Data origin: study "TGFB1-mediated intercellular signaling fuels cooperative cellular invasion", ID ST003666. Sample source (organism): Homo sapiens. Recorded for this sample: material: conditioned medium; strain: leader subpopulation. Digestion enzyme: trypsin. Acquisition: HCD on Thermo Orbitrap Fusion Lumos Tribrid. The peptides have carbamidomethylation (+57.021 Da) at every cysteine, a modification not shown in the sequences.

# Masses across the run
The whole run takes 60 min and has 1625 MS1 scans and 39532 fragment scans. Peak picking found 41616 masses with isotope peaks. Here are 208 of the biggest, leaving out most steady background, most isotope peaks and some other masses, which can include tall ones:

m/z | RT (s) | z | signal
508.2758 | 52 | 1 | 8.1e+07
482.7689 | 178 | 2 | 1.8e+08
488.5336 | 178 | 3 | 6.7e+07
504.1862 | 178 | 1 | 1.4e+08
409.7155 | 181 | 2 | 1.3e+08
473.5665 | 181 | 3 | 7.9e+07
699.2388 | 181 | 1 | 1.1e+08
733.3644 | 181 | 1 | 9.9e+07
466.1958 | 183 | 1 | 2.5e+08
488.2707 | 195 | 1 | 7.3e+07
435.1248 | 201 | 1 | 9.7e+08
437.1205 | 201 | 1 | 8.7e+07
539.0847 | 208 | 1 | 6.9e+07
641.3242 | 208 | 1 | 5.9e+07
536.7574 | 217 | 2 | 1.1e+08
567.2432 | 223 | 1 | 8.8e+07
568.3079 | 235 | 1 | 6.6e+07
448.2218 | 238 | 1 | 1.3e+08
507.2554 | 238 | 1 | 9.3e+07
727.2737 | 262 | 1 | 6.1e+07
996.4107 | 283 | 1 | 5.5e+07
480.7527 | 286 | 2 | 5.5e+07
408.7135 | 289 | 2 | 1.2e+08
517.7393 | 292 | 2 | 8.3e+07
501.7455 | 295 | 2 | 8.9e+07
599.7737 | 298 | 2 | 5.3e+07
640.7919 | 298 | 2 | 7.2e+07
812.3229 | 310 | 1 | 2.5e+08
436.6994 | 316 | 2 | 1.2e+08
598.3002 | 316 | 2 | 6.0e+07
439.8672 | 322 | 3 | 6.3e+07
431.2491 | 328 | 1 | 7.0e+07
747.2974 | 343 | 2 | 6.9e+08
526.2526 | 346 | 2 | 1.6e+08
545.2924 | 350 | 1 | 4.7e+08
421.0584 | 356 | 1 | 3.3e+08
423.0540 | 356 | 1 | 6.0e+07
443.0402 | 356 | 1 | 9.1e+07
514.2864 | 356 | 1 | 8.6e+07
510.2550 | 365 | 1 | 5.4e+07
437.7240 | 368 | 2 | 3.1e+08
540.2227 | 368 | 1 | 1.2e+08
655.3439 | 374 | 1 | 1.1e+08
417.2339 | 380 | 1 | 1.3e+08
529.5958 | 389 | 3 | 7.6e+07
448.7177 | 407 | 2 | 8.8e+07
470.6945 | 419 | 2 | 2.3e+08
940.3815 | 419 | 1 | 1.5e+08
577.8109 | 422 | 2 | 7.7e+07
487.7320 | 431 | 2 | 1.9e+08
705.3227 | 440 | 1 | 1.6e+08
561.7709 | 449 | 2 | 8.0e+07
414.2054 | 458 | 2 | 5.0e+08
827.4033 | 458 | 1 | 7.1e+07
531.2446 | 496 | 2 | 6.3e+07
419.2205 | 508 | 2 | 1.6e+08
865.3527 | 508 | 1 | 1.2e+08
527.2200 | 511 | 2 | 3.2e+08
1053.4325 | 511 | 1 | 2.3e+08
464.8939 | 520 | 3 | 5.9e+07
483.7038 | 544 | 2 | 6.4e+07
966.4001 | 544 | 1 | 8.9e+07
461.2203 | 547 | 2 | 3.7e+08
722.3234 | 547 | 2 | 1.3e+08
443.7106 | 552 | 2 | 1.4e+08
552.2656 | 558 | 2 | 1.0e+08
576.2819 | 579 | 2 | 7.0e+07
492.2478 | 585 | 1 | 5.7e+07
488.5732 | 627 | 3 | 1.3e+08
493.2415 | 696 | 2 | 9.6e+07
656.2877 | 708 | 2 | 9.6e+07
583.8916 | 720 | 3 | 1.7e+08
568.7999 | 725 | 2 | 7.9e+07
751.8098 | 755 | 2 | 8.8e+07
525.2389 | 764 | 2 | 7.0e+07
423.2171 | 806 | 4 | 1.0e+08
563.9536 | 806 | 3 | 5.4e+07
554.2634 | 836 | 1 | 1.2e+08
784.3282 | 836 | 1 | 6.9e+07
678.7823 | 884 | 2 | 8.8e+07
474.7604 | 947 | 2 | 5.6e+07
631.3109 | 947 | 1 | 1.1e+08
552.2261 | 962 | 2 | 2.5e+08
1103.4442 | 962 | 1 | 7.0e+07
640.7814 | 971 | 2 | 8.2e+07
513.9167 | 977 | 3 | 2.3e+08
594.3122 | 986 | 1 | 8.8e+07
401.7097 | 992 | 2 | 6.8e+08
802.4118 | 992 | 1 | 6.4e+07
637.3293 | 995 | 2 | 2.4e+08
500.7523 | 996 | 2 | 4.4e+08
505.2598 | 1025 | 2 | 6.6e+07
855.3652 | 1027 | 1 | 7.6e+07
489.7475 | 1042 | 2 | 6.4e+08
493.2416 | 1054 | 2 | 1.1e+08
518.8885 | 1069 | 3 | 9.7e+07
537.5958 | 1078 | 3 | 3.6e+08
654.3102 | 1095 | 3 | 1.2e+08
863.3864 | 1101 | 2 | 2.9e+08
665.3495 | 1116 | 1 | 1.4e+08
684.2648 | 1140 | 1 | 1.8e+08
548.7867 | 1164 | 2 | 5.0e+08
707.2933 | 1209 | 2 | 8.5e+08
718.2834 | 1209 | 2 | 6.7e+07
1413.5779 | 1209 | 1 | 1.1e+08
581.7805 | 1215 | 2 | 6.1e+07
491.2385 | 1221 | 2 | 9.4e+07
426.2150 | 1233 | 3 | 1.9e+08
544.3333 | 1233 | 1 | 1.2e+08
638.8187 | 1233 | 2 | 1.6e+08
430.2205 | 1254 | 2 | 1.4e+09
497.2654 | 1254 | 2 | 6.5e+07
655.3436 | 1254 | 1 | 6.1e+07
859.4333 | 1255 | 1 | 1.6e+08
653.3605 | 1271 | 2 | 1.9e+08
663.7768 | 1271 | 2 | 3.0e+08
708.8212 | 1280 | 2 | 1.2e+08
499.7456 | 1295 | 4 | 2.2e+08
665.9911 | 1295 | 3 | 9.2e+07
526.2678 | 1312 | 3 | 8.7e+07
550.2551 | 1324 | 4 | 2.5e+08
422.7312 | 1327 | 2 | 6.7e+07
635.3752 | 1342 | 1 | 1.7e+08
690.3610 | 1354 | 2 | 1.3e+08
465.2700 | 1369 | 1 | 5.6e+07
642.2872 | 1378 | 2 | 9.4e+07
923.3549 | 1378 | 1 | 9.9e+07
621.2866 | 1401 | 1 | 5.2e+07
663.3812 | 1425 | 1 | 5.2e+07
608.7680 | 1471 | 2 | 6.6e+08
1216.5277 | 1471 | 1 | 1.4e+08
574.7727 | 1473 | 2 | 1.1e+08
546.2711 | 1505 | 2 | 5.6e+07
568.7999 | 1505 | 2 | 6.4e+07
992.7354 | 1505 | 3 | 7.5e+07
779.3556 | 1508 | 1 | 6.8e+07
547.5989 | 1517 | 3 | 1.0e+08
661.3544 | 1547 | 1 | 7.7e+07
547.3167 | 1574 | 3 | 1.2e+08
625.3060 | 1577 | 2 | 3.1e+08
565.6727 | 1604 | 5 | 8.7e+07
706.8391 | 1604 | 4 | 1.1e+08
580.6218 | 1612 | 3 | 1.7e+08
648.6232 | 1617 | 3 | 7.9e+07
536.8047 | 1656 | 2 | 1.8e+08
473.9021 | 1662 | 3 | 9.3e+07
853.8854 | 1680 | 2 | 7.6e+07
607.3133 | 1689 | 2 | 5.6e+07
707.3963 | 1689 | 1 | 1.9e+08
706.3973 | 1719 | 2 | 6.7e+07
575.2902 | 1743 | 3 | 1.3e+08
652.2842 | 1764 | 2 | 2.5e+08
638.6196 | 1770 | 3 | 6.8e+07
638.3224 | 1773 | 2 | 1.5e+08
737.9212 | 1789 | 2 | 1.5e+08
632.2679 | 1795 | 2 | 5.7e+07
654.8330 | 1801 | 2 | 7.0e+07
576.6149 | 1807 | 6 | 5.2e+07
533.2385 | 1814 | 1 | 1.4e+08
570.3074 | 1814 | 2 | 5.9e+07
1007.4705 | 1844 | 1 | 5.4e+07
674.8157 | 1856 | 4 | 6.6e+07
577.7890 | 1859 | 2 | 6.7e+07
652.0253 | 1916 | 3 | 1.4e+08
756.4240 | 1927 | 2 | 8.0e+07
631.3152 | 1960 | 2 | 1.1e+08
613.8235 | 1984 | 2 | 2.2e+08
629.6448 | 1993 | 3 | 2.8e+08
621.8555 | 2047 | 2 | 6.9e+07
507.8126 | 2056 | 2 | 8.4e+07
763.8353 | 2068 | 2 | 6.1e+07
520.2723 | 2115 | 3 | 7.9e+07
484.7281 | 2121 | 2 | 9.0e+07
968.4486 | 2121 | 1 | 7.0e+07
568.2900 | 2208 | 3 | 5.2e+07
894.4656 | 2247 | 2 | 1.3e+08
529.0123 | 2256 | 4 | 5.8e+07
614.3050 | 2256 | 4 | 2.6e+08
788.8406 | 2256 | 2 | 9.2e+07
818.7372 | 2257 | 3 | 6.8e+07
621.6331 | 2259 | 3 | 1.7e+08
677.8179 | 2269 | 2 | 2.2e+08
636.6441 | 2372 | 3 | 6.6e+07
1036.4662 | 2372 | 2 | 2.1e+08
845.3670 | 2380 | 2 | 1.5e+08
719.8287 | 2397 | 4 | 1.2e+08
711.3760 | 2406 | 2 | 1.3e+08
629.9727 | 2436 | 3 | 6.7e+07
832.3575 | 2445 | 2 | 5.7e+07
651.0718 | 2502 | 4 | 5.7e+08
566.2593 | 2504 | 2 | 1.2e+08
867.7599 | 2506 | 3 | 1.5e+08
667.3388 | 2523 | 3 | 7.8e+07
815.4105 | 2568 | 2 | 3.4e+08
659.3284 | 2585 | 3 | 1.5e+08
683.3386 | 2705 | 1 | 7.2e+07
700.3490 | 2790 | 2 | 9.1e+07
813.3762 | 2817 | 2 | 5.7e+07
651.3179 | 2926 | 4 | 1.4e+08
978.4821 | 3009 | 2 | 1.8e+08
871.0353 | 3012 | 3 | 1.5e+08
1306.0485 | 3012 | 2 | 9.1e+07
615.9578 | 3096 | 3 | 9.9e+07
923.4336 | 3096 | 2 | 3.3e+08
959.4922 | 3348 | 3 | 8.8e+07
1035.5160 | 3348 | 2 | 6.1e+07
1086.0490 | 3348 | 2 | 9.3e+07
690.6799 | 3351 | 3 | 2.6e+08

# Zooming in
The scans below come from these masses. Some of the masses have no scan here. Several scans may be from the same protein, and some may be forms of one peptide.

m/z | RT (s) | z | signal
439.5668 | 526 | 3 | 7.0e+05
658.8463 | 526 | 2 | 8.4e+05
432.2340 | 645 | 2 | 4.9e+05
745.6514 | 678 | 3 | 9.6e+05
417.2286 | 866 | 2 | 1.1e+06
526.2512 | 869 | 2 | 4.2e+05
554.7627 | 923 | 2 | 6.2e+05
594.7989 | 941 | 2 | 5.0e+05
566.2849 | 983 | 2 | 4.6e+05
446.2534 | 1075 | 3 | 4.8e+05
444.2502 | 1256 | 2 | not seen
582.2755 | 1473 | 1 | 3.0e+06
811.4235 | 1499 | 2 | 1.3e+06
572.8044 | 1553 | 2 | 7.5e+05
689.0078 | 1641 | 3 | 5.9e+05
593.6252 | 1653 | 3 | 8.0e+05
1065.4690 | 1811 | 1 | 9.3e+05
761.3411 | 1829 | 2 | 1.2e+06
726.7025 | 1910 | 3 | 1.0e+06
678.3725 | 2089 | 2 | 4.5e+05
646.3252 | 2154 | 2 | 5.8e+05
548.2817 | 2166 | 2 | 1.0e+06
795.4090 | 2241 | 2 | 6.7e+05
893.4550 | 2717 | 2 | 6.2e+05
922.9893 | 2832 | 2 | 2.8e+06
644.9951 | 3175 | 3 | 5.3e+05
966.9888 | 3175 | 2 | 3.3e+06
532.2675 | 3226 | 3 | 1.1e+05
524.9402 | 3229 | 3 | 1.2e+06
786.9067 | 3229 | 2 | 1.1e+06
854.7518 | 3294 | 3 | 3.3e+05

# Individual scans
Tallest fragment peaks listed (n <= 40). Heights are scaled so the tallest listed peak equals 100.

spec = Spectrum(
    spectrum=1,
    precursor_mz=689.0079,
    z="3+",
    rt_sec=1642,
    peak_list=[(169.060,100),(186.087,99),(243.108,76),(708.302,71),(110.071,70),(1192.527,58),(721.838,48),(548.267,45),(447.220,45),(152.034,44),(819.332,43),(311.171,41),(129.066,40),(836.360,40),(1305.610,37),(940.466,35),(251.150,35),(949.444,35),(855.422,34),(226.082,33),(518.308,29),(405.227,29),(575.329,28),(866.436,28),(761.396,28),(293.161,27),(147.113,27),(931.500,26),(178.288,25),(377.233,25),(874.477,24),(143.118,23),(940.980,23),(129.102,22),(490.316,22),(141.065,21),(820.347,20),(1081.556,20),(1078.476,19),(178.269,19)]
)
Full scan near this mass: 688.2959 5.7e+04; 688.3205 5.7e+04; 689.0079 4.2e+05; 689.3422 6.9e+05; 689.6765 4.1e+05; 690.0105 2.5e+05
What each peak is: b2-NH3+ 169.060, b2+ 186.087, b3+ 243.108, y6+ 708.302, immonium H 110.071, y10+ 1192.527, y12++ 721.838, y5+ 548.267, y4+ 447.220, y7-NH3+ 819.332, y7+ 836.360, y11+ 1305.610, y17++ 940.466, internal IH 251.150, y8+ 949.444, y15++ 855.422, b3-NH3+ 226.082, internal GPIH 405.227, internal PIHLN 575.329, y1+ 147.113, y1-H2O+ 129.102, y9+ 1078.476
Plausible peptides:
1. GQGIGPIHLNEIQCTGNEK (99%)
Protein: Lysyl oxidase homolog 2 (LOXL2, Q9Y4K0)

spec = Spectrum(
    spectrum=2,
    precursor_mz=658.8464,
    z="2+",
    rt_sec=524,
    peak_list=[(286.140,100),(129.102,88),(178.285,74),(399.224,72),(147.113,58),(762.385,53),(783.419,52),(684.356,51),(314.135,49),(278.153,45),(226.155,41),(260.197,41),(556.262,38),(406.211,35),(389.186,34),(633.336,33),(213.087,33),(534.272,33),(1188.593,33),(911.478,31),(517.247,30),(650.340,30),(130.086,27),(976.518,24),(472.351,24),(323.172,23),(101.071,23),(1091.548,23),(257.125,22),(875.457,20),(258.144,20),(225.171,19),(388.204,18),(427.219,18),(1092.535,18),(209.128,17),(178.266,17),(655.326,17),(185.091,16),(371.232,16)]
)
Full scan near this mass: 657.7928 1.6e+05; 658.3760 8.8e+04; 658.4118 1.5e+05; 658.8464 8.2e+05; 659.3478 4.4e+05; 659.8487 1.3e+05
What each peak is: y1-H2O+ 129.102, y1+ 147.113, y6+ 762.385, b7+ 783.419, b6+ 684.356, internal PDT 314.135, y2+ 278.153, b2+ 226.155, internal PDTIE 556.262, y3+ 406.211, y3-NH3+ 389.186, y5+ 633.336, internal PD 213.087, y4+ 534.272, y10+ 1188.593, b8+ 911.478, y4-NH3+ 517.247, p-NH3++ 650.340, y1-NH3+ 130.086, y8+ 976.518, b3-H2O+ 323.172, immonium Q 101.071, y9+ 1091.548, internal QQ 257.125, y7+ 875.457, y3-H2O+ 388.204, internal PDTI 427.219, b2-NH3+ 209.128, internal PDTIEV 655.326, internal PD-CO 185.091
Plausible peptides:
1. KPDTIEVQQMK (99%)
Protein: Ezrin (EZR, P15311) (or a close relative)

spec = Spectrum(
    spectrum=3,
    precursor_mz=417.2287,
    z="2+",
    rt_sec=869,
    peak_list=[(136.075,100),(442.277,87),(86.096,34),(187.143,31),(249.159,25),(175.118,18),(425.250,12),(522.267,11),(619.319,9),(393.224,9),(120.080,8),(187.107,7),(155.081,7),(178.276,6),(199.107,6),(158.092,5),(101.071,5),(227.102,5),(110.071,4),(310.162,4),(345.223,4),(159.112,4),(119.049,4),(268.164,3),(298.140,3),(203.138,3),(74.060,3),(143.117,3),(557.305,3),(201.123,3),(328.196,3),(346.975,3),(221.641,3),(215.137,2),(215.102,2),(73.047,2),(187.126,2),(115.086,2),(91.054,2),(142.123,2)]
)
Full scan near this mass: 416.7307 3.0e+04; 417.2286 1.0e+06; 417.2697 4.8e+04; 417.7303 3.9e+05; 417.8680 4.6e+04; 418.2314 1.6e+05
What each peak is: immonium L/I 86.096, a2+ 187.143, y1+ 175.118, y4+ 522.267, y5+ 619.319, y3+ 393.224, immonium F 120.080, y1-NH3+ 158.092, y5++ 310.162, internal PEA 298.140, a1+ 74.060, b2+ 215.137
Plausible peptides:
1. TIPEAFR (90%)
Protein: Chloride intracellular channel protein 1 (CLIC1, O00299)

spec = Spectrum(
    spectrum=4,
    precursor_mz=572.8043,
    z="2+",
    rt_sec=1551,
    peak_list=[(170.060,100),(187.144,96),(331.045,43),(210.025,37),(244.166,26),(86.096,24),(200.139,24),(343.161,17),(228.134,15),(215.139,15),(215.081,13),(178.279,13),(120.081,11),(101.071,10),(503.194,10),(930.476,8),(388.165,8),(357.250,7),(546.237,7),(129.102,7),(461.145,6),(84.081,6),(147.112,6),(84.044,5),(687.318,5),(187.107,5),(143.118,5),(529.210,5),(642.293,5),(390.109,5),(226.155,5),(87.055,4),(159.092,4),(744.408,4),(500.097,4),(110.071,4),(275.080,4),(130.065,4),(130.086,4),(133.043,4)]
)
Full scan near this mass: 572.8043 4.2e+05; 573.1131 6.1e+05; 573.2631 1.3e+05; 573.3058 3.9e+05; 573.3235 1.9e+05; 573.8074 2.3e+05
What each peak is: a2+ 187.144, y2+ 244.166, immonium L/I 86.096, b2+ 215.139, internal DCNL 503.194, y8+ 930.476, internal CNL 388.165, y3+ 357.250, y1-H2O+ 129.102, internal ADCN 461.145, immonium K-NH3 84.081, y1+ 147.112, internal DCN 390.109, y2-H2O+ 226.155, immonium N 87.055, y6+ 744.408, y1-NH3+ 130.086, immonium C(cam) 133.043
Plausible peptides:
1. TLADCNLLPK (85%)
2. something else (15%)
Protein: Chloride intracellular channel protein 1 (CLIC1, O00299) (or a close relative)

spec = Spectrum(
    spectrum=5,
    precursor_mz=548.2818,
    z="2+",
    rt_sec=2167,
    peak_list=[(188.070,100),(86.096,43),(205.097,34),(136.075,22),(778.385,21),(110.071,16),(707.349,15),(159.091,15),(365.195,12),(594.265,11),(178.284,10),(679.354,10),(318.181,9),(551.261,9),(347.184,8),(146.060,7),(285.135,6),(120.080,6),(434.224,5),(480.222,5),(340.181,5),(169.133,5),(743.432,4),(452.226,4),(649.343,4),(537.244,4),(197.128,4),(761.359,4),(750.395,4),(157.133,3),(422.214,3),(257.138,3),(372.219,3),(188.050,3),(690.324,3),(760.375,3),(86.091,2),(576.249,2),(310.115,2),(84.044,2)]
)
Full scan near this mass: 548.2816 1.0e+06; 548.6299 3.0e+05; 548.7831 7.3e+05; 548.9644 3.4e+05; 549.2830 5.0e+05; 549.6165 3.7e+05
What each peak is: immonium L/I 86.096, y1+ 205.097, b8+ 778.385, immonium H 110.071, b7+ 707.349, immonium W 159.091, b3+ 365.195, b6+ 594.265, a7+ 679.354, y2+ 318.181, b3-H2O+ 347.184, b5+ 537.244, b8-NH3+ 761.359, a8+ 750.395, b4+ 422.214, b7-NH3+ 690.324, b8-H2O+ 760.375, b6-H2O+ 576.249, internal HGD 310.115
Plausible peptides:
1. NLHGDGIALW (99%)
Protein: Vesicular integral-membrane protein VIP36 (LMAN2, Q12907) (or a close relative)

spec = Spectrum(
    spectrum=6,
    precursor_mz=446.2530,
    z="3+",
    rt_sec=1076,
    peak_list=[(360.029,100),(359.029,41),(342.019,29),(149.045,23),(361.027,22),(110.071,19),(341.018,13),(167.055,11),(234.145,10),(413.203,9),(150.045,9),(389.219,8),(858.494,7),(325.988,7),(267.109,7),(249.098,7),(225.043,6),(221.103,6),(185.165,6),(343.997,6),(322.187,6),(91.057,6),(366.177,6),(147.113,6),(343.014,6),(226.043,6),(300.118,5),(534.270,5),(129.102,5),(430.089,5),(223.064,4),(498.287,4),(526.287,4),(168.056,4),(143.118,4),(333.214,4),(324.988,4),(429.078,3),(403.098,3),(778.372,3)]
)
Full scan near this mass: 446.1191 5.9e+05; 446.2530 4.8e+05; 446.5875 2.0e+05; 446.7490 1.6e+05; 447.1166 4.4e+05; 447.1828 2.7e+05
What each peak is: immonium H 110.071, y2+ 234.145, y8+ 858.494, a2+ 185.165, y1+ 147.113, y1-H2O+ 129.102, y3+ 333.214, b7+ 778.372
Plausible peptides:
1. IVEHPSDLIVSK (90%)
Protein: Roundabout homolog 1 (ROBO1, Q9Y6N7)

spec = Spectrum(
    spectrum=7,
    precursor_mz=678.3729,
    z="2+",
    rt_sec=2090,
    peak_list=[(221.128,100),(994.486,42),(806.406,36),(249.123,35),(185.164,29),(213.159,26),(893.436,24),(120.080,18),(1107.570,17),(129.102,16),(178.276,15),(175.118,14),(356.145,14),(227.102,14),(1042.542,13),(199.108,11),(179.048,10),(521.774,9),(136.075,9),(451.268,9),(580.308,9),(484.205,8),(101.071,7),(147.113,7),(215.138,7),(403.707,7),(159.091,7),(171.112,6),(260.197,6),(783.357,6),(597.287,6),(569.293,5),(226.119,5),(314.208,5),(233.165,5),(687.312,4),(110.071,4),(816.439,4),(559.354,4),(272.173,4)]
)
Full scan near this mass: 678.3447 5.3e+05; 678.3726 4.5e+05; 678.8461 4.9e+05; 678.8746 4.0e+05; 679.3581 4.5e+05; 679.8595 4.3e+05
What each peak is: a2+ 185.164, b2+ 213.159, y9+ 1042.542, y9++ 521.774, immonium Q 101.071, y2+ 260.197, b3+ 314.208, y7+ 816.439
Plausible peptides:
1. VLTPEEQLADKL (80%)
2. something else (20%)
Protein: Eukaryotic translation initiation factor 3 subunit J (EIF3J, O75822), if the peptide is right

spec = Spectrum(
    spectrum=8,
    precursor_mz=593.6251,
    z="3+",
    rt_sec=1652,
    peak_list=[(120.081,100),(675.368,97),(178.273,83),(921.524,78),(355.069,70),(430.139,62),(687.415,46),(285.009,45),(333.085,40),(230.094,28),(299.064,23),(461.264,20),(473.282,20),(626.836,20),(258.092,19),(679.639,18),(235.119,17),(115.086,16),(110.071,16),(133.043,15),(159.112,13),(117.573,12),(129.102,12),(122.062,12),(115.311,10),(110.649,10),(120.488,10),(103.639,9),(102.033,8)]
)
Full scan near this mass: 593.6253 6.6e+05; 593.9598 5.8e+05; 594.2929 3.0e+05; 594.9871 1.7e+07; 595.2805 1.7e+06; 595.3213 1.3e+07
What each peak is: immonium F 120.081, y12++ 675.368, y8+ 921.524, b4+ 430.139, y6+ 687.415, internal CGD 333.085, a2+ 230.094, y8++ 461.264, y4+ 473.282, y11++ 626.836, b2+ 258.092, internal PH 235.119, immonium H 110.071, immonium C(cam) 133.043
Plausible peptides:
1. PCGDPPSFPHTILQGR (90%)
Protein: Sushi domain-containing protein 5 (SUSD5, O60279)

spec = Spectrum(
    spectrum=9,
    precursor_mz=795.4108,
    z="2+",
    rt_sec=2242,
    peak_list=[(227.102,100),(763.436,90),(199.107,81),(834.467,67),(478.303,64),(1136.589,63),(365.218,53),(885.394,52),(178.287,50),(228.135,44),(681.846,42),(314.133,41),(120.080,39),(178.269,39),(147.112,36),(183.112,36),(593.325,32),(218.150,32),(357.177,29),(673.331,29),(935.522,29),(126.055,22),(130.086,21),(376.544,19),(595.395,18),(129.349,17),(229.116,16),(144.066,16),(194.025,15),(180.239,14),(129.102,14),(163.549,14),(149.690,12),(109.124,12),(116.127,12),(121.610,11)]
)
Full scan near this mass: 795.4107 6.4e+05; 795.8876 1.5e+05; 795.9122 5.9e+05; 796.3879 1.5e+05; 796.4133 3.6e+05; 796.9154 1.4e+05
What each peak is: internal PE 227.102, y7+ 763.436, internal PE-CO 199.107, y8+ 834.467, y4+ 478.303, y11+ 1136.589, y3+ 365.218, b2+ 228.135, y13++ 681.846, internal PES 314.133, immonium F 120.080, y1+ 147.112, y5+ 593.325, y2+ 218.150, internal AGLD 357.177, y13-NH3++ 673.331, y9+ 935.522, y1-NH3+ 130.086, internal LD 229.116, y1-H2O+ 129.102
Plausible peptides:
1. LNPESNTAGLDIFAK (99%)
Protein: Chloride intracellular channel protein 1 (CLIC1, O00299)

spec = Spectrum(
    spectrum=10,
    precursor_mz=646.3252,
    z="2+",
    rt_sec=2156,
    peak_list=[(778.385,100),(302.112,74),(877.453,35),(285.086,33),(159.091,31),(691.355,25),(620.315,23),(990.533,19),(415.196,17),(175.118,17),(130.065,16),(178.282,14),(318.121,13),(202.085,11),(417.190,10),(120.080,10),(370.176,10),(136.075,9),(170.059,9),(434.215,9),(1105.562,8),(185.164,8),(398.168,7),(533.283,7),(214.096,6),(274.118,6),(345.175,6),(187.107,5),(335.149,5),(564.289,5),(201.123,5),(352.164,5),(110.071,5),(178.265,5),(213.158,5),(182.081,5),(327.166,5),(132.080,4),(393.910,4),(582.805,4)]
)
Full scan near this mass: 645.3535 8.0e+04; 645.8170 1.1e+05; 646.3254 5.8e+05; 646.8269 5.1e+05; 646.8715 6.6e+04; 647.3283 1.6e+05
What each peak is: y7+ 778.385, b2+ 302.112, y8+ 877.453, immonium W 159.091, y6+ 691.355, y5+ 620.315, y9+ 990.533, b3+ 415.196, y1+ 175.118, y2-NH3+ 318.121, y3-NH3+ 417.190, y3+ 434.215, y10+ 1105.562, internal LV-CO 185.164, y4+ 533.283, a2+ 274.118, internal VSAS 345.175, internal VS 187.107, y2+ 335.149, internal LV 213.158
Plausible peptides:
1. WDLVSASVVCR (99%)
Protein: Lysyl oxidase homolog 2 (LOXL2, Q9Y4K0)

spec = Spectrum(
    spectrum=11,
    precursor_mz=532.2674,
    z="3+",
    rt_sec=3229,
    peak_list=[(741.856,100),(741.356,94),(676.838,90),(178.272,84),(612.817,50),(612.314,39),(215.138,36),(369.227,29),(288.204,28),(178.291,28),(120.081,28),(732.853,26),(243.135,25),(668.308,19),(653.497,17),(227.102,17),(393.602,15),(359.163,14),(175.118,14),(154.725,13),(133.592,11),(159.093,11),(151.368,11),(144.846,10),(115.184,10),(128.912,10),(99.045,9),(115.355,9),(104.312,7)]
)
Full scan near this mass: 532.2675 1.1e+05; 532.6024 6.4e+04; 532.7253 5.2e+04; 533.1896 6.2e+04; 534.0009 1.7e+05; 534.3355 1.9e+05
What each peak is: y12++ isotope 741.856, y12++ 741.356, y11++ 676.838, y10++ isotope 612.817, y10++ 612.314, a2+ 215.138, y3+ 369.227, immonium F 120.081, y12-NH3++ 732.853, b2+ 243.135, y1+ 175.118
Plausible peptides:
1. IEEFLEAVLCPPR with a sodium ion in place of a proton (+21.982 Da) (unlocalised) (25%)
2. IEFAEQINKM(ox)EAR (10%)
3. something else (65%)
Protein: Chloride intracellular channel protein 1 (CLIC1, O00299), if the peptide is right

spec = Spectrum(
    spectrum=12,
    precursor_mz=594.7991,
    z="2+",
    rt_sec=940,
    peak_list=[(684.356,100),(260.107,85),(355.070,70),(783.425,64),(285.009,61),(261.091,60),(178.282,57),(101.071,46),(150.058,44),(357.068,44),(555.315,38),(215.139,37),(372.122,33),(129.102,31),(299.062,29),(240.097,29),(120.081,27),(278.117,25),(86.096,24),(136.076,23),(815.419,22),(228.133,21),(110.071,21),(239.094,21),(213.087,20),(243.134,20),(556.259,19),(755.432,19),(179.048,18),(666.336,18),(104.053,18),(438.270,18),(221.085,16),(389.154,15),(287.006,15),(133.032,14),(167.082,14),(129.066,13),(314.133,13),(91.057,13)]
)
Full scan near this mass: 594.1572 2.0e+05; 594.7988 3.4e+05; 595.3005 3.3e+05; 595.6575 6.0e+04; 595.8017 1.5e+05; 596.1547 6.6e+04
Relative to scan 2, this peptide measures about 128.09 Da lighter. Shared peaks include scan 2's b6+ and b7+. Moved by the same mass: scan 2's y2+ to 150.058 (y1+ here), y3+ to 278.117 (y2+ here).
What each peak is: b6+ 684.356, y2-H2O+ 260.107, b7+ 783.425, y2-NH3+ 261.091, immonium Q 101.071, y1+ 150.058, b5+ 555.315, y2+ 278.117, immonium L/I 86.096, internal PDTIE 556.259, a7+ 755.432, immonium M 104.053, internal PDT 314.133
Plausible peptides:
1. KPDTIEVQQM (99%)
Protein: Ezrin (EZR, P15311) (or a close relative)

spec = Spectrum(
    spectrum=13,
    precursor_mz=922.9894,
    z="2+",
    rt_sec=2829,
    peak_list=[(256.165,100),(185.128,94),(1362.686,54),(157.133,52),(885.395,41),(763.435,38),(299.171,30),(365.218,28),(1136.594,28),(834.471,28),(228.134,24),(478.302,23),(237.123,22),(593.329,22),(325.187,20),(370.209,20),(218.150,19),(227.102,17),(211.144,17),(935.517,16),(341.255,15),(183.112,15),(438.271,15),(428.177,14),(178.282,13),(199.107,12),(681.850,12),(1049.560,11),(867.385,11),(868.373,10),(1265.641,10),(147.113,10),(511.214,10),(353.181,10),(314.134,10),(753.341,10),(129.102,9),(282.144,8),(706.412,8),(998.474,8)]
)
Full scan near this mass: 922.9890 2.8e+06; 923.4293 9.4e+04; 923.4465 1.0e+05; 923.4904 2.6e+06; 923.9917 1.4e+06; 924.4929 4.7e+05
Against scan 9, this peptide measures about 255.16 Da heavier. Recurring here: scan 9's y3+, y4+, y5+, y7+, y8+, y9+, y11+ and y13++.
What each peak is: b3+ 256.165, b2+ 185.128, y13+ 1362.686, a2+ 157.133, y7+ 763.435, internal ALN 299.171, y3+ 365.218, y11+ 1136.594, y8+ 834.471, internal LN 228.134, y4+ 478.302, y5+ 593.329, internal LNP 325.187, internal AALN 370.209, y2+ 218.150, internal PE 227.102, y9+ 935.517, internal NPES 428.177, internal PE-CO 199.107, y13++ 681.850, y10+ 1049.560, y12+ 1265.641, y1+ 147.113, internal PES 314.134, y1-H2O+ 129.102, y6+ 706.412
Plausible peptides:
1. LAALNPESNTAGLDIFAK (95%)
Protein: Chloride intracellular channel protein 1 (CLIC1, O00299)

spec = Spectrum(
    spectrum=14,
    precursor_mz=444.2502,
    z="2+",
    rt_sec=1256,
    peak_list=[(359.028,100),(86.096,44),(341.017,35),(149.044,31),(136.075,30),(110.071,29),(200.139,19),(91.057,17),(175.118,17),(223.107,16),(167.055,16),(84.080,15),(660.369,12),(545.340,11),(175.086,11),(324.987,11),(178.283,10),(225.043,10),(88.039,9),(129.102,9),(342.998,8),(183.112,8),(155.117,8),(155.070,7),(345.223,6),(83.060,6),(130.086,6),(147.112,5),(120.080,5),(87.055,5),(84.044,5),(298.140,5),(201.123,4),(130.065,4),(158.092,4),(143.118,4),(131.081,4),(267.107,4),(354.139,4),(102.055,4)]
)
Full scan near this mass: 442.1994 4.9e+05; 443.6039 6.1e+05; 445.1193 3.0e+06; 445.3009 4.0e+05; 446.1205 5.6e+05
What each peak is: immonium L/I 86.096, a2+ 200.139, y1+ 175.118, y6+ 660.369, y5+ 545.340, immonium D 88.039, y3+ 345.223, a1+ 87.055, y1-NH3+ 158.092
Plausible peptides:
1. NLDSIIGR (75%)
2. something else (25%)
Protein: Serine/threonine-protein phosphatase PP1-alpha catalytic subunit (PPP1CA, P62136), if the peptide is right

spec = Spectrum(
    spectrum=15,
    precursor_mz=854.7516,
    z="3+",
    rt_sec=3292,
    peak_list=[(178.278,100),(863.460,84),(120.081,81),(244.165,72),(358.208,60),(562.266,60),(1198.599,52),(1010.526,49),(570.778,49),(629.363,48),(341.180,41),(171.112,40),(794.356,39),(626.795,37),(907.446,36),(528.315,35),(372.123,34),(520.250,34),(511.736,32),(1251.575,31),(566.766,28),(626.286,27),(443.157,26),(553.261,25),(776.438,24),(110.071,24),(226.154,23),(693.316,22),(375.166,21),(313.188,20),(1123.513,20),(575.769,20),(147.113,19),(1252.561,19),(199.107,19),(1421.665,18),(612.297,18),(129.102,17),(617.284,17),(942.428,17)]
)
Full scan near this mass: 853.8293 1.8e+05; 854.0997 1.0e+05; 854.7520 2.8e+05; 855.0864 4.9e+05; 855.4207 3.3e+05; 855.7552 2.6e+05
What each peak is: y8+ 863.460, immonium F 120.081, y2+ 244.165, y3+ 358.208, b10++ 562.266, y11+ 1198.599, y9+ 1010.526, y6+ 629.363, y3-NH3+ 341.180, a2+ 171.112, b7+ 794.356, b8+ 907.446, y5+ 528.315, b11+ 1251.575, b11++ 626.286, b10-H2O++ 553.261, y7+ 776.438, immonium H 110.071, y2-H2O+ 226.154, b10+ 1123.513, y1+ 147.113, b2+ 199.107, b13+ 1421.665, y1-H2O+ 129.102, b11-H2O++ 617.284
Plausible peptides:
1. TPGTWNHITDQIGMFSFTGLNPK (99%)
Protein: Aspartate aminotransferase, cytoplasmic (GOT1, P17174)

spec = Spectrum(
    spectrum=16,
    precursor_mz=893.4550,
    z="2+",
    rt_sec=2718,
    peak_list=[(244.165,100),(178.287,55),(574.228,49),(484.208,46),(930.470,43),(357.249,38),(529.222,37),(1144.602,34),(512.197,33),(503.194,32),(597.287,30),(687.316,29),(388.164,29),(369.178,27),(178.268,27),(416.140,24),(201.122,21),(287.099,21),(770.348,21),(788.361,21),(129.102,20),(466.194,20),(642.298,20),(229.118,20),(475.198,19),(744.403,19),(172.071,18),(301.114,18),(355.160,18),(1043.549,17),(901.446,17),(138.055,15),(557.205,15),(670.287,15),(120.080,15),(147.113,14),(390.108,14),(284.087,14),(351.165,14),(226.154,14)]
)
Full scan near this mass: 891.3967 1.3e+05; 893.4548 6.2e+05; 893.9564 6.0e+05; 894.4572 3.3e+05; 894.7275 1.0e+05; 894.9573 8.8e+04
Against scan 4, this peptide measures about 641.30 Da heavier. The peaks in common include that scan's y1+, y2+, y3+, y6+ and y8+.
What each peak is: y2+ 244.165, y8+ 930.470, y3+ 357.249, b5+ 529.222, y10+ 1144.602, b5-NH3+ 512.197, internal DCNL 503.194, internal CNL 388.164, internal DGNE 416.140, a2+ 201.122, internal DGN 287.099, y1-H2O+ 129.102, b2+ 229.118, y6+ 744.403, internal GNE 301.114, y9+ 1043.549, y1+ 147.113, internal DCN 390.108, y2-H2O+ 226.154
Plausible peptides:
1. LDGNELTLADCNLLPK (99%)
Protein: Chloride intracellular channel protein 1 (CLIC1, O00299)

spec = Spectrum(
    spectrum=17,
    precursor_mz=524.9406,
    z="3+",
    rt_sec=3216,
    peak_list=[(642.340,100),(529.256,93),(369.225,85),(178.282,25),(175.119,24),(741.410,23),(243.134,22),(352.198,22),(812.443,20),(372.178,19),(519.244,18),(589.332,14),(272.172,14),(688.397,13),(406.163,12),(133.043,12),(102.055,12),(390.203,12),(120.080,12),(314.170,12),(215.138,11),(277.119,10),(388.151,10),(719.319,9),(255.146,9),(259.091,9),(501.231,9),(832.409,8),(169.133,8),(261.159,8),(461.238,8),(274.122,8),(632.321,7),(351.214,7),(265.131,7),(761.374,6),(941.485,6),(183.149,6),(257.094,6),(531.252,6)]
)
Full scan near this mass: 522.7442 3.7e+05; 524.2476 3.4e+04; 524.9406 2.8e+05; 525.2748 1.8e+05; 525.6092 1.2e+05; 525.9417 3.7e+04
What each peak is: y5+ 642.340, y4+ 529.256, y3+ 369.225, y1+ 175.119, y6+ 741.410, b2+ 243.134, y3-NH3+ 352.198, y7+ 812.443, b3+ 372.178, b4+ 519.244, y2+ 272.172, internal EEF 406.163, immonium C(cam) 133.043, immonium E 102.055, internal EFL 390.203, immonium F 120.080, internal LEA 314.170, a2+ 215.138, internal EF 277.119, internal EEF-H2O 388.151, y2-NH3+ 255.146, internal EE 259.091, b4-H2O+ 501.231, b7+ 832.409, internal FL 261.159, internal FLEA 461.238, internal LC 274.122, y3-H2O+ 351.214, y4++ 265.131, b6+ 761.374, y8+ 941.485
Plausible peptides:
1. IEEFLEAVLCPPR (99%)
Protein: Chloride intracellular channel protein 1 (CLIC1, O00299)

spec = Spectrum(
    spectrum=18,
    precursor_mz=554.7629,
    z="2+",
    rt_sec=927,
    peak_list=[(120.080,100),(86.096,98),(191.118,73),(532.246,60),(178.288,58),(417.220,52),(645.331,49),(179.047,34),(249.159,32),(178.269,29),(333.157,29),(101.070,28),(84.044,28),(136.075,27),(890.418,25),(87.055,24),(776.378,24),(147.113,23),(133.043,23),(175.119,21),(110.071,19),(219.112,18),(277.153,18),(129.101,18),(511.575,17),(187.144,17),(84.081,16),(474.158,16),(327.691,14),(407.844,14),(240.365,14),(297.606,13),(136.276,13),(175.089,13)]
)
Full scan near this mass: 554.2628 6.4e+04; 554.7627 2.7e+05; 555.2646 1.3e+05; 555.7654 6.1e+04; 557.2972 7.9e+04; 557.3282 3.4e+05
What each peak is: immonium F 120.080, immonium L/I 86.096, a2+ 191.118, y4+ 532.246, y3+ 417.220, y5+ 645.331, b3+ 333.157, immonium Q 101.070, immonium Q-NH3 84.044, y7+ 890.418, immonium N 87.055, y6+ 776.378, y1+ 175.119, b2+ 219.112
Plausible peptides:
1. AFNMIDQNR (99%)
Protein: Myosin regulatory light chain 12A (MYL12A, P19105) (or a close relative)

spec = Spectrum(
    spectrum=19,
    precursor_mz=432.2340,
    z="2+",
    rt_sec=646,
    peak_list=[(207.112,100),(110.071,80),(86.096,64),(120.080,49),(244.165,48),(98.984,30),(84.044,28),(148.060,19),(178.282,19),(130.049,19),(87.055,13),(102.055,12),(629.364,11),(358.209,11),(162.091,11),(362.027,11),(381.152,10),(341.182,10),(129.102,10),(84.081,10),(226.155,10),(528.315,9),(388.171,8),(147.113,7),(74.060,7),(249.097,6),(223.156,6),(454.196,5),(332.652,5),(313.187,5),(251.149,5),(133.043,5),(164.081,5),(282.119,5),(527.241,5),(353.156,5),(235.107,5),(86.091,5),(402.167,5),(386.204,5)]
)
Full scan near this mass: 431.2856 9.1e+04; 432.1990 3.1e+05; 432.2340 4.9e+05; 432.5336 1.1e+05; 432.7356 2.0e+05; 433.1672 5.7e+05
Against scan 15, this peptide measures about 1698.78 Da lighter. The peaks in common include scan 15's y1+, y2+, y3+, y5+ and y6+.
What each peak is: a2+ 207.112, immonium L/I 86.096, immonium F 120.080, y2+ 244.165, immonium N 87.055, y6+ 629.364, y3+ 358.209, y3-NH3+ 341.182, y1-H2O+ 129.102, immonium K-NH3 84.081, y2-H2O+ 226.155, y5+ 528.315, y1+ 147.113, immonium T 74.060, b2+ 235.107, internal TGLN 386.204
Plausible peptides:
1. SFTGLNPK (98%)
Protein: Aspartate aminotransferase, cytoplasmic (GOT1, P17174)

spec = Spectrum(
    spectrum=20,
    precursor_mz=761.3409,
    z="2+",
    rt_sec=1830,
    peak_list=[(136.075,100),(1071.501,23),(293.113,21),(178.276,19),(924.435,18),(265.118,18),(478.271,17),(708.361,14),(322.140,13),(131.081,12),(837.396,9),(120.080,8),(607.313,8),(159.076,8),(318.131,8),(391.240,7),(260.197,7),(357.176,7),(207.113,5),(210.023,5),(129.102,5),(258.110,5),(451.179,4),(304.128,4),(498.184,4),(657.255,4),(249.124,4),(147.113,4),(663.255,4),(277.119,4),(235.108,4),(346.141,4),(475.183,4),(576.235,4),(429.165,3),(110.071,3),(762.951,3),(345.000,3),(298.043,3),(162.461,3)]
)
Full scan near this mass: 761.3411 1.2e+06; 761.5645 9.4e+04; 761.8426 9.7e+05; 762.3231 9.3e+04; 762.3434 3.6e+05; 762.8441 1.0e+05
What each peak is: immonium Y 136.075, y9+ 1071.501, internal YE 293.113, y8+ 924.435, internal YE-CO 265.118, y4+ 478.271, y6+ 708.361, b3+ 322.140, a2+ 131.081, y7+ 837.396, immonium F 120.080, y5+ 607.313, b2+ 159.076, internal SET 318.131, y3+ 391.240, y2+ 260.197, internal AY-CO 207.113, y1-H2O+ 129.102, b4+ 451.179, b3-H2O+ 304.128, internal EF-CO 249.124, y1+ 147.113, internal EF 277.119, internal AY 235.108
Plausible peptides:
1. SAYEFSETESMLK (99%)
Protein: Leukotriene A-4 hydrolase (LTA4H, P09960)

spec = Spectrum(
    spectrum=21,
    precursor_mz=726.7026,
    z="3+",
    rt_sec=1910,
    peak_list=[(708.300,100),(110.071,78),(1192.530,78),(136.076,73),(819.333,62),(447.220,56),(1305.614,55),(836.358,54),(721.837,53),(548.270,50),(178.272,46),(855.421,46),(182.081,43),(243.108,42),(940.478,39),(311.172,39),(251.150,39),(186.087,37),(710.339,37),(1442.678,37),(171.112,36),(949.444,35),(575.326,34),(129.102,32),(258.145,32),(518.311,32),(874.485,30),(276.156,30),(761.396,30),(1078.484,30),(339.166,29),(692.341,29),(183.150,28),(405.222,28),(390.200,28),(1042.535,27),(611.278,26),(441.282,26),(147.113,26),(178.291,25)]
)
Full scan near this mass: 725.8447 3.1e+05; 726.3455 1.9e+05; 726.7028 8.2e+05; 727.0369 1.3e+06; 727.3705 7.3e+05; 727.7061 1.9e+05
Relative to scan 1, the neutral mass is about 113.08 Da heavier. The peaks in common include scan 1's y7+, y8+, y9+, y10+, y11+, y12++, y15++ and y17++.
What each peak is: y6+ 708.300, immonium H 110.071, y10+ 1192.530, y7-NH3+ 819.333, y4+ 447.220, y11+ 1305.614, y7+ 836.358, y12++ 721.837, y5+ 548.270, y15++ 855.421, internal GQG 243.108, y17++ 940.478, internal IH 251.150, internal GQ 186.087, y12+ 1442.678, b2+ 171.112, y8+ 949.444, y1-H2O+ 129.102, y2-H2O+ 258.145, y2+ 276.156, y9+ 1078.484, b4-NH3+ 339.166, y3+ 390.200, y1+ 147.113
Plausible peptides:
1. LGQGIGPIHLNEIQCTGNEK (99%)
Protein: Lysyl oxidase homolog 2 (LOXL2, Q9Y4K0)

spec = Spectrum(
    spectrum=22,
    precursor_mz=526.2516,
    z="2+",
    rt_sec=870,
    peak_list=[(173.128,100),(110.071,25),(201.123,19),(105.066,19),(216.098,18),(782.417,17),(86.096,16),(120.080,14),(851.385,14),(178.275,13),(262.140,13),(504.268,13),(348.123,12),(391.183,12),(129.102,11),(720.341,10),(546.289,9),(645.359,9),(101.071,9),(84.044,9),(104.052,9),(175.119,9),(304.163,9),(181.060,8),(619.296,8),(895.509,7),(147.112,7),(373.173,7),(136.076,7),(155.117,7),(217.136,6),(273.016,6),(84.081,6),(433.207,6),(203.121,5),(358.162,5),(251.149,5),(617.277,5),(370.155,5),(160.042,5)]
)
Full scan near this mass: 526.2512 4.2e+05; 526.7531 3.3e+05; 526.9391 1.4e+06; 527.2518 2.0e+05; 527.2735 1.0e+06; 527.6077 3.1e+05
What each peak is: a2+ 173.128, b2+ 201.123, immonium L/I 86.096, y7+ 851.385, y2+ 262.140, y4+ 504.268, internal MTD 348.123, y3+ 391.183, y1-H2O+ 129.102, y6+ 720.341, immonium E-H2O 84.044, immonium M 104.052, y5+ 619.296, y1+ 147.112, y3-H2O+ 373.173, immonium K-NH3 84.081, b4+ 433.207, internal DLE 358.162
Plausible peptides:
1. TVMTDLEDK (99%)
Protein: Vesicular integral-membrane protein VIP36 (LMAN2, Q12907)

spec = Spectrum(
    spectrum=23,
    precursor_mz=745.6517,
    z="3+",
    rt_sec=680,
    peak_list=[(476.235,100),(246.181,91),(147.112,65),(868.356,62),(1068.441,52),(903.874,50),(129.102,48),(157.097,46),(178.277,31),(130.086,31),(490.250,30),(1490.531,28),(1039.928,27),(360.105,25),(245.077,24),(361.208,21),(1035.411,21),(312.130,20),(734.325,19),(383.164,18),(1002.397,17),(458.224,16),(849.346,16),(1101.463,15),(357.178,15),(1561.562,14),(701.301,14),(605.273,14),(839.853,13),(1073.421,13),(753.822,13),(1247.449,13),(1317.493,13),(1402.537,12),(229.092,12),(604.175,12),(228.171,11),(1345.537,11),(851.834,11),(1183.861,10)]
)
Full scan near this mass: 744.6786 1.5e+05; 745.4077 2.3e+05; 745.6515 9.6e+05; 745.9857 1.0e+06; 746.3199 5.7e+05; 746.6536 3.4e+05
What each peak is: y2+ 246.181, y1+ 147.112, y15++ 868.356, y21++ 1068.441, y16++ 903.874, a2+ 129.102, b2+ 157.097, y1-NH3+ 130.086, y4+ 490.250, y20++ 1039.928, internal DED 360.105, internal ED 245.077, y3+ 361.208, y9+ 1035.411, y6+ 734.325, y7+ 849.346, y5+ 605.273, y12++ 753.822, internal GGGG 229.092, y2-H2O+ 228.171
Plausible peptides:
1. VGGGGTAGGDRWEGEDEDEDVK (99%)
Protein: Eukaryotic translation initiation factor 3 subunit J (EIF3J, O75822)

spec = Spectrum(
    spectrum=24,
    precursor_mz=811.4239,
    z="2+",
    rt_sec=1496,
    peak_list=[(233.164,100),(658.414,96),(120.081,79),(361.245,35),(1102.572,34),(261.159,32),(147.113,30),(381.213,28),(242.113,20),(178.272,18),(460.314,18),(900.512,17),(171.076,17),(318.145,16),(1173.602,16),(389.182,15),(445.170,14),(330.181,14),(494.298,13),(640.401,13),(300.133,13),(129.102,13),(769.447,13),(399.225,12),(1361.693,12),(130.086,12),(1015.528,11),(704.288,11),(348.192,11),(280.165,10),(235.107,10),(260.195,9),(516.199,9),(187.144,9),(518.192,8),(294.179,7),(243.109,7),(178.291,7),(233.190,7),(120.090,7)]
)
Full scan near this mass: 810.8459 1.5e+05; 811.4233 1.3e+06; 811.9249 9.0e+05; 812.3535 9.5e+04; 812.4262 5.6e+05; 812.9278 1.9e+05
What each peak is: a2+ 233.164, y6+ 658.414, immonium F 120.081, y3+ 361.245, y10+ 1102.572, b2+ 261.159, y1+ 147.113, y4+ 460.314, y8+ 900.512, y11+ 1173.602, internal SDNQ 445.170, b3-H2O+ 330.181, y6-H2O+ 640.401, y1-H2O+ 129.102, y7-NH3+ 769.447, internal PTVT 399.225, y13+ 1361.693, y1-NH3+ 130.086, y9+ 1015.528, b3+ 348.192, internal FS 235.107, y2+ 260.195, internal NQ 243.109
Plausible peptides:
1. IFSTASDNQPTVTIK (99%)
Protein: Endoplasmic reticulum chaperone BiP (HSPA5, P11021)

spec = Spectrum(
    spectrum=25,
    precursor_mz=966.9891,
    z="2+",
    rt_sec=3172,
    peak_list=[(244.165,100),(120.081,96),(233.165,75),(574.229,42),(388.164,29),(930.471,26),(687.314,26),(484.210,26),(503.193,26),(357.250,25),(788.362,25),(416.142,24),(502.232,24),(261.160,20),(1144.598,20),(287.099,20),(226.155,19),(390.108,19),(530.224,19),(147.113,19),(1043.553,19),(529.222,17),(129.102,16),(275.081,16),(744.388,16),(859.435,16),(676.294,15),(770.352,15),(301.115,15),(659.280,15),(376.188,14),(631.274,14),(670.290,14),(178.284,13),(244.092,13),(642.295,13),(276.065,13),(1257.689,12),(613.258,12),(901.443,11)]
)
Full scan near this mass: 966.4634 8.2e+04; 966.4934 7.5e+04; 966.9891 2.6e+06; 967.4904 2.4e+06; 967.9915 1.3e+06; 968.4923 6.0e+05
Compared with scan 16, the neutral mass is about 147.07 Da heavier. The peaks in common include that scan's y1+, y2+, y3+, y8+, y9+ and y10+. Moved by the same mass: scan 16's b2+ to 376.188 (b3+ here), b5+ to 676.294 (b6+ here).
What each peak is: y2+ 244.165, immonium F 120.081, a2+ 233.165, internal CNL 388.164, y8+ 930.471, internal DCNL 503.193, y3+ 357.250, internal DGNE 416.142, b2+ 261.160, y10+ 1144.598, internal DGN 287.099, y2-H2O+ 226.155, internal DCN 390.108, b5-NH3+ 530.224, y1+ 147.113, y9+ 1043.553, y1-H2O+ 129.102, internal CN 275.081, y7+ 859.435, b6+ 676.294, internal GNE 301.115, b3+ 376.188, internal NE 244.092, internal DC 276.065, y11+ 1257.689
Plausible peptides:
1. FLDGNELTLADCNLLPK (99%)
Protein: Chloride intracellular channel protein 1 (CLIC1, O00299)

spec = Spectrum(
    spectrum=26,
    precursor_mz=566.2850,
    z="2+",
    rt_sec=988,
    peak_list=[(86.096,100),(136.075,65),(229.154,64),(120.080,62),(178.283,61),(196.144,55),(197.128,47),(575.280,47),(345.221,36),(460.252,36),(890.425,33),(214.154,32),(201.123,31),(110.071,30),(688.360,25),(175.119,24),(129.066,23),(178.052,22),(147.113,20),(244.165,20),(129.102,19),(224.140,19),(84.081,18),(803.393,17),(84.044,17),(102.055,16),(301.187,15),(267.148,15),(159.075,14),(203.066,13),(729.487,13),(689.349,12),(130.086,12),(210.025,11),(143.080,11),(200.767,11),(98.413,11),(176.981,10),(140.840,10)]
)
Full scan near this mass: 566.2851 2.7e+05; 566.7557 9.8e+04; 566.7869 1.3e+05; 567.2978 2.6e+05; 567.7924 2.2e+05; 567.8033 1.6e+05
What each peak is: immonium L/I 86.096, y5+ 575.280, y3+ 345.221, y4+ 460.252, y8+ 890.425, a2+ 214.154, y6+ 688.360, y1+ 175.119, b2-H2O+ 224.140, y7+ 803.393, immonium Q-NH3 84.044, a3+ 301.187
Plausible peptides:
1. QISDIDDAVR (99%)
Protein: Activated RNA polymerase II transcriptional coactivator p15 (SUB1, P53999)

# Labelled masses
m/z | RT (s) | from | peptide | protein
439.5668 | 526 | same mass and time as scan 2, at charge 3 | KPDTIEVQQMK | EZR (or a close relative)
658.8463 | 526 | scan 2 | KPDTIEVQQMK | EZR (or a close relative)
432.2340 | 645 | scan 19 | SFTGLNPK | GOT1
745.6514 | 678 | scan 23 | VGGGGTAGGDRWEGEDEDEDVK | EIF3J
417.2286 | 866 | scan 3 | TIPEAFR | CLIC1
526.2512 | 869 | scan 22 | TVMTDLEDK | LMAN2
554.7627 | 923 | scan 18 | AFNMIDQNR | MYL12A (or a close relative)
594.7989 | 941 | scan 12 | KPDTIEVQQM | EZR (or a close relative)
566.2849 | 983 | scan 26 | QISDIDDAVR | SUB1
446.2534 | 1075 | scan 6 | IVEHPSDLIVSK | ROBO1
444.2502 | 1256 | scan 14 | NLDSIIGR (uncertain) | PPP1CA, if the peptide is right
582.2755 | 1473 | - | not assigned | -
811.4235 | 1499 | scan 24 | IFSTASDNQPTVTIK | HSPA5
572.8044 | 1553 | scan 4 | TLADCNLLPK | CLIC1 (or a close relative)
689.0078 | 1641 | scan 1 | GQGIGPIHLNEIQCTGNEK | LOXL2
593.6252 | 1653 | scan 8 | PCGDPPSFPHTILQGR | SUSD5
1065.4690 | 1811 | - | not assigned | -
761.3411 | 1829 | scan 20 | SAYEFSETESMLK | LTA4H
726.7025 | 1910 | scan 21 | LGQGIGPIHLNEIQCTGNEK | LOXL2
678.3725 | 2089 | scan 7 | VLTPEEQLADKL (uncertain) | EIF3J, if the peptide is right
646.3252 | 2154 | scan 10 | WDLVSASVVCR | LOXL2
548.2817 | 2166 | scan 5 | NLHGDGIALW | LMAN2 (or a close relative)
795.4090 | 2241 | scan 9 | LNPESNTAGLDIFAK | CLIC1
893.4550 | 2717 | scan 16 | LDGNELTLADCNLLPK | CLIC1
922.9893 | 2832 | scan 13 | LAALNPESNTAGLDIFAK | CLIC1
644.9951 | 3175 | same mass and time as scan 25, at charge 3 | FLDGNELTLADCNLLPK | CLIC1
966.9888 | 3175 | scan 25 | FLDGNELTLADCNLLPK | CLIC1
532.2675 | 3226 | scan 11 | IEEFLEAVLCPPR, carrying a sodium ion in place of a proton (+21.982 Da) at an undetermined site (only a guess) | CLIC1, if the peptide is right
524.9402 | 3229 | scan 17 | IEEFLEAVLCPPR | CLIC1
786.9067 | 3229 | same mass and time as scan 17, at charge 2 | IEEFLEAVLCPPR | CLIC1
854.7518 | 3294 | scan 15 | TPGTWNHITDQIGMFSFTGLNPK | GOT1

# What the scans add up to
- Scans 1, 10 and 21: 3 peptides of Lysyl oxidase homolog 2 (LOXL2, Q9Y4K0). These scans cover residues 355-365 and 381-400 of its 774 residues.
- Scans 2 and 12: 2 peptides of Ezrin (EZR, P15311). These scans cover residues 296-306 of its 586 residues. Each could also come from a close relative.
- Scans 3, 4, 9, 13, 16, 17 and 25: 7 peptides of Chloride intracellular channel protein 1 (CLIC1, O00299). These scans cover residues 80-92, 96-113, 167-183 and 198-204 of its 241 residues. 1 of the peptides could also come from a close relative. Scan 11 may belong here too.
- Scans 5 and 22: 2 peptides of Vesicular integral-membrane protein VIP36 (LMAN2, Q12907). These scans cover residues 127-136 and 225-233 of its 356 residues. 1 of the peptides could also come from a close relative.
- Scans 15 and 19: 2 peptides of Aspartate aminotransferase, cytoplasmic (GOT1, P17174). These scans cover residues 347-369 of its 413 residues.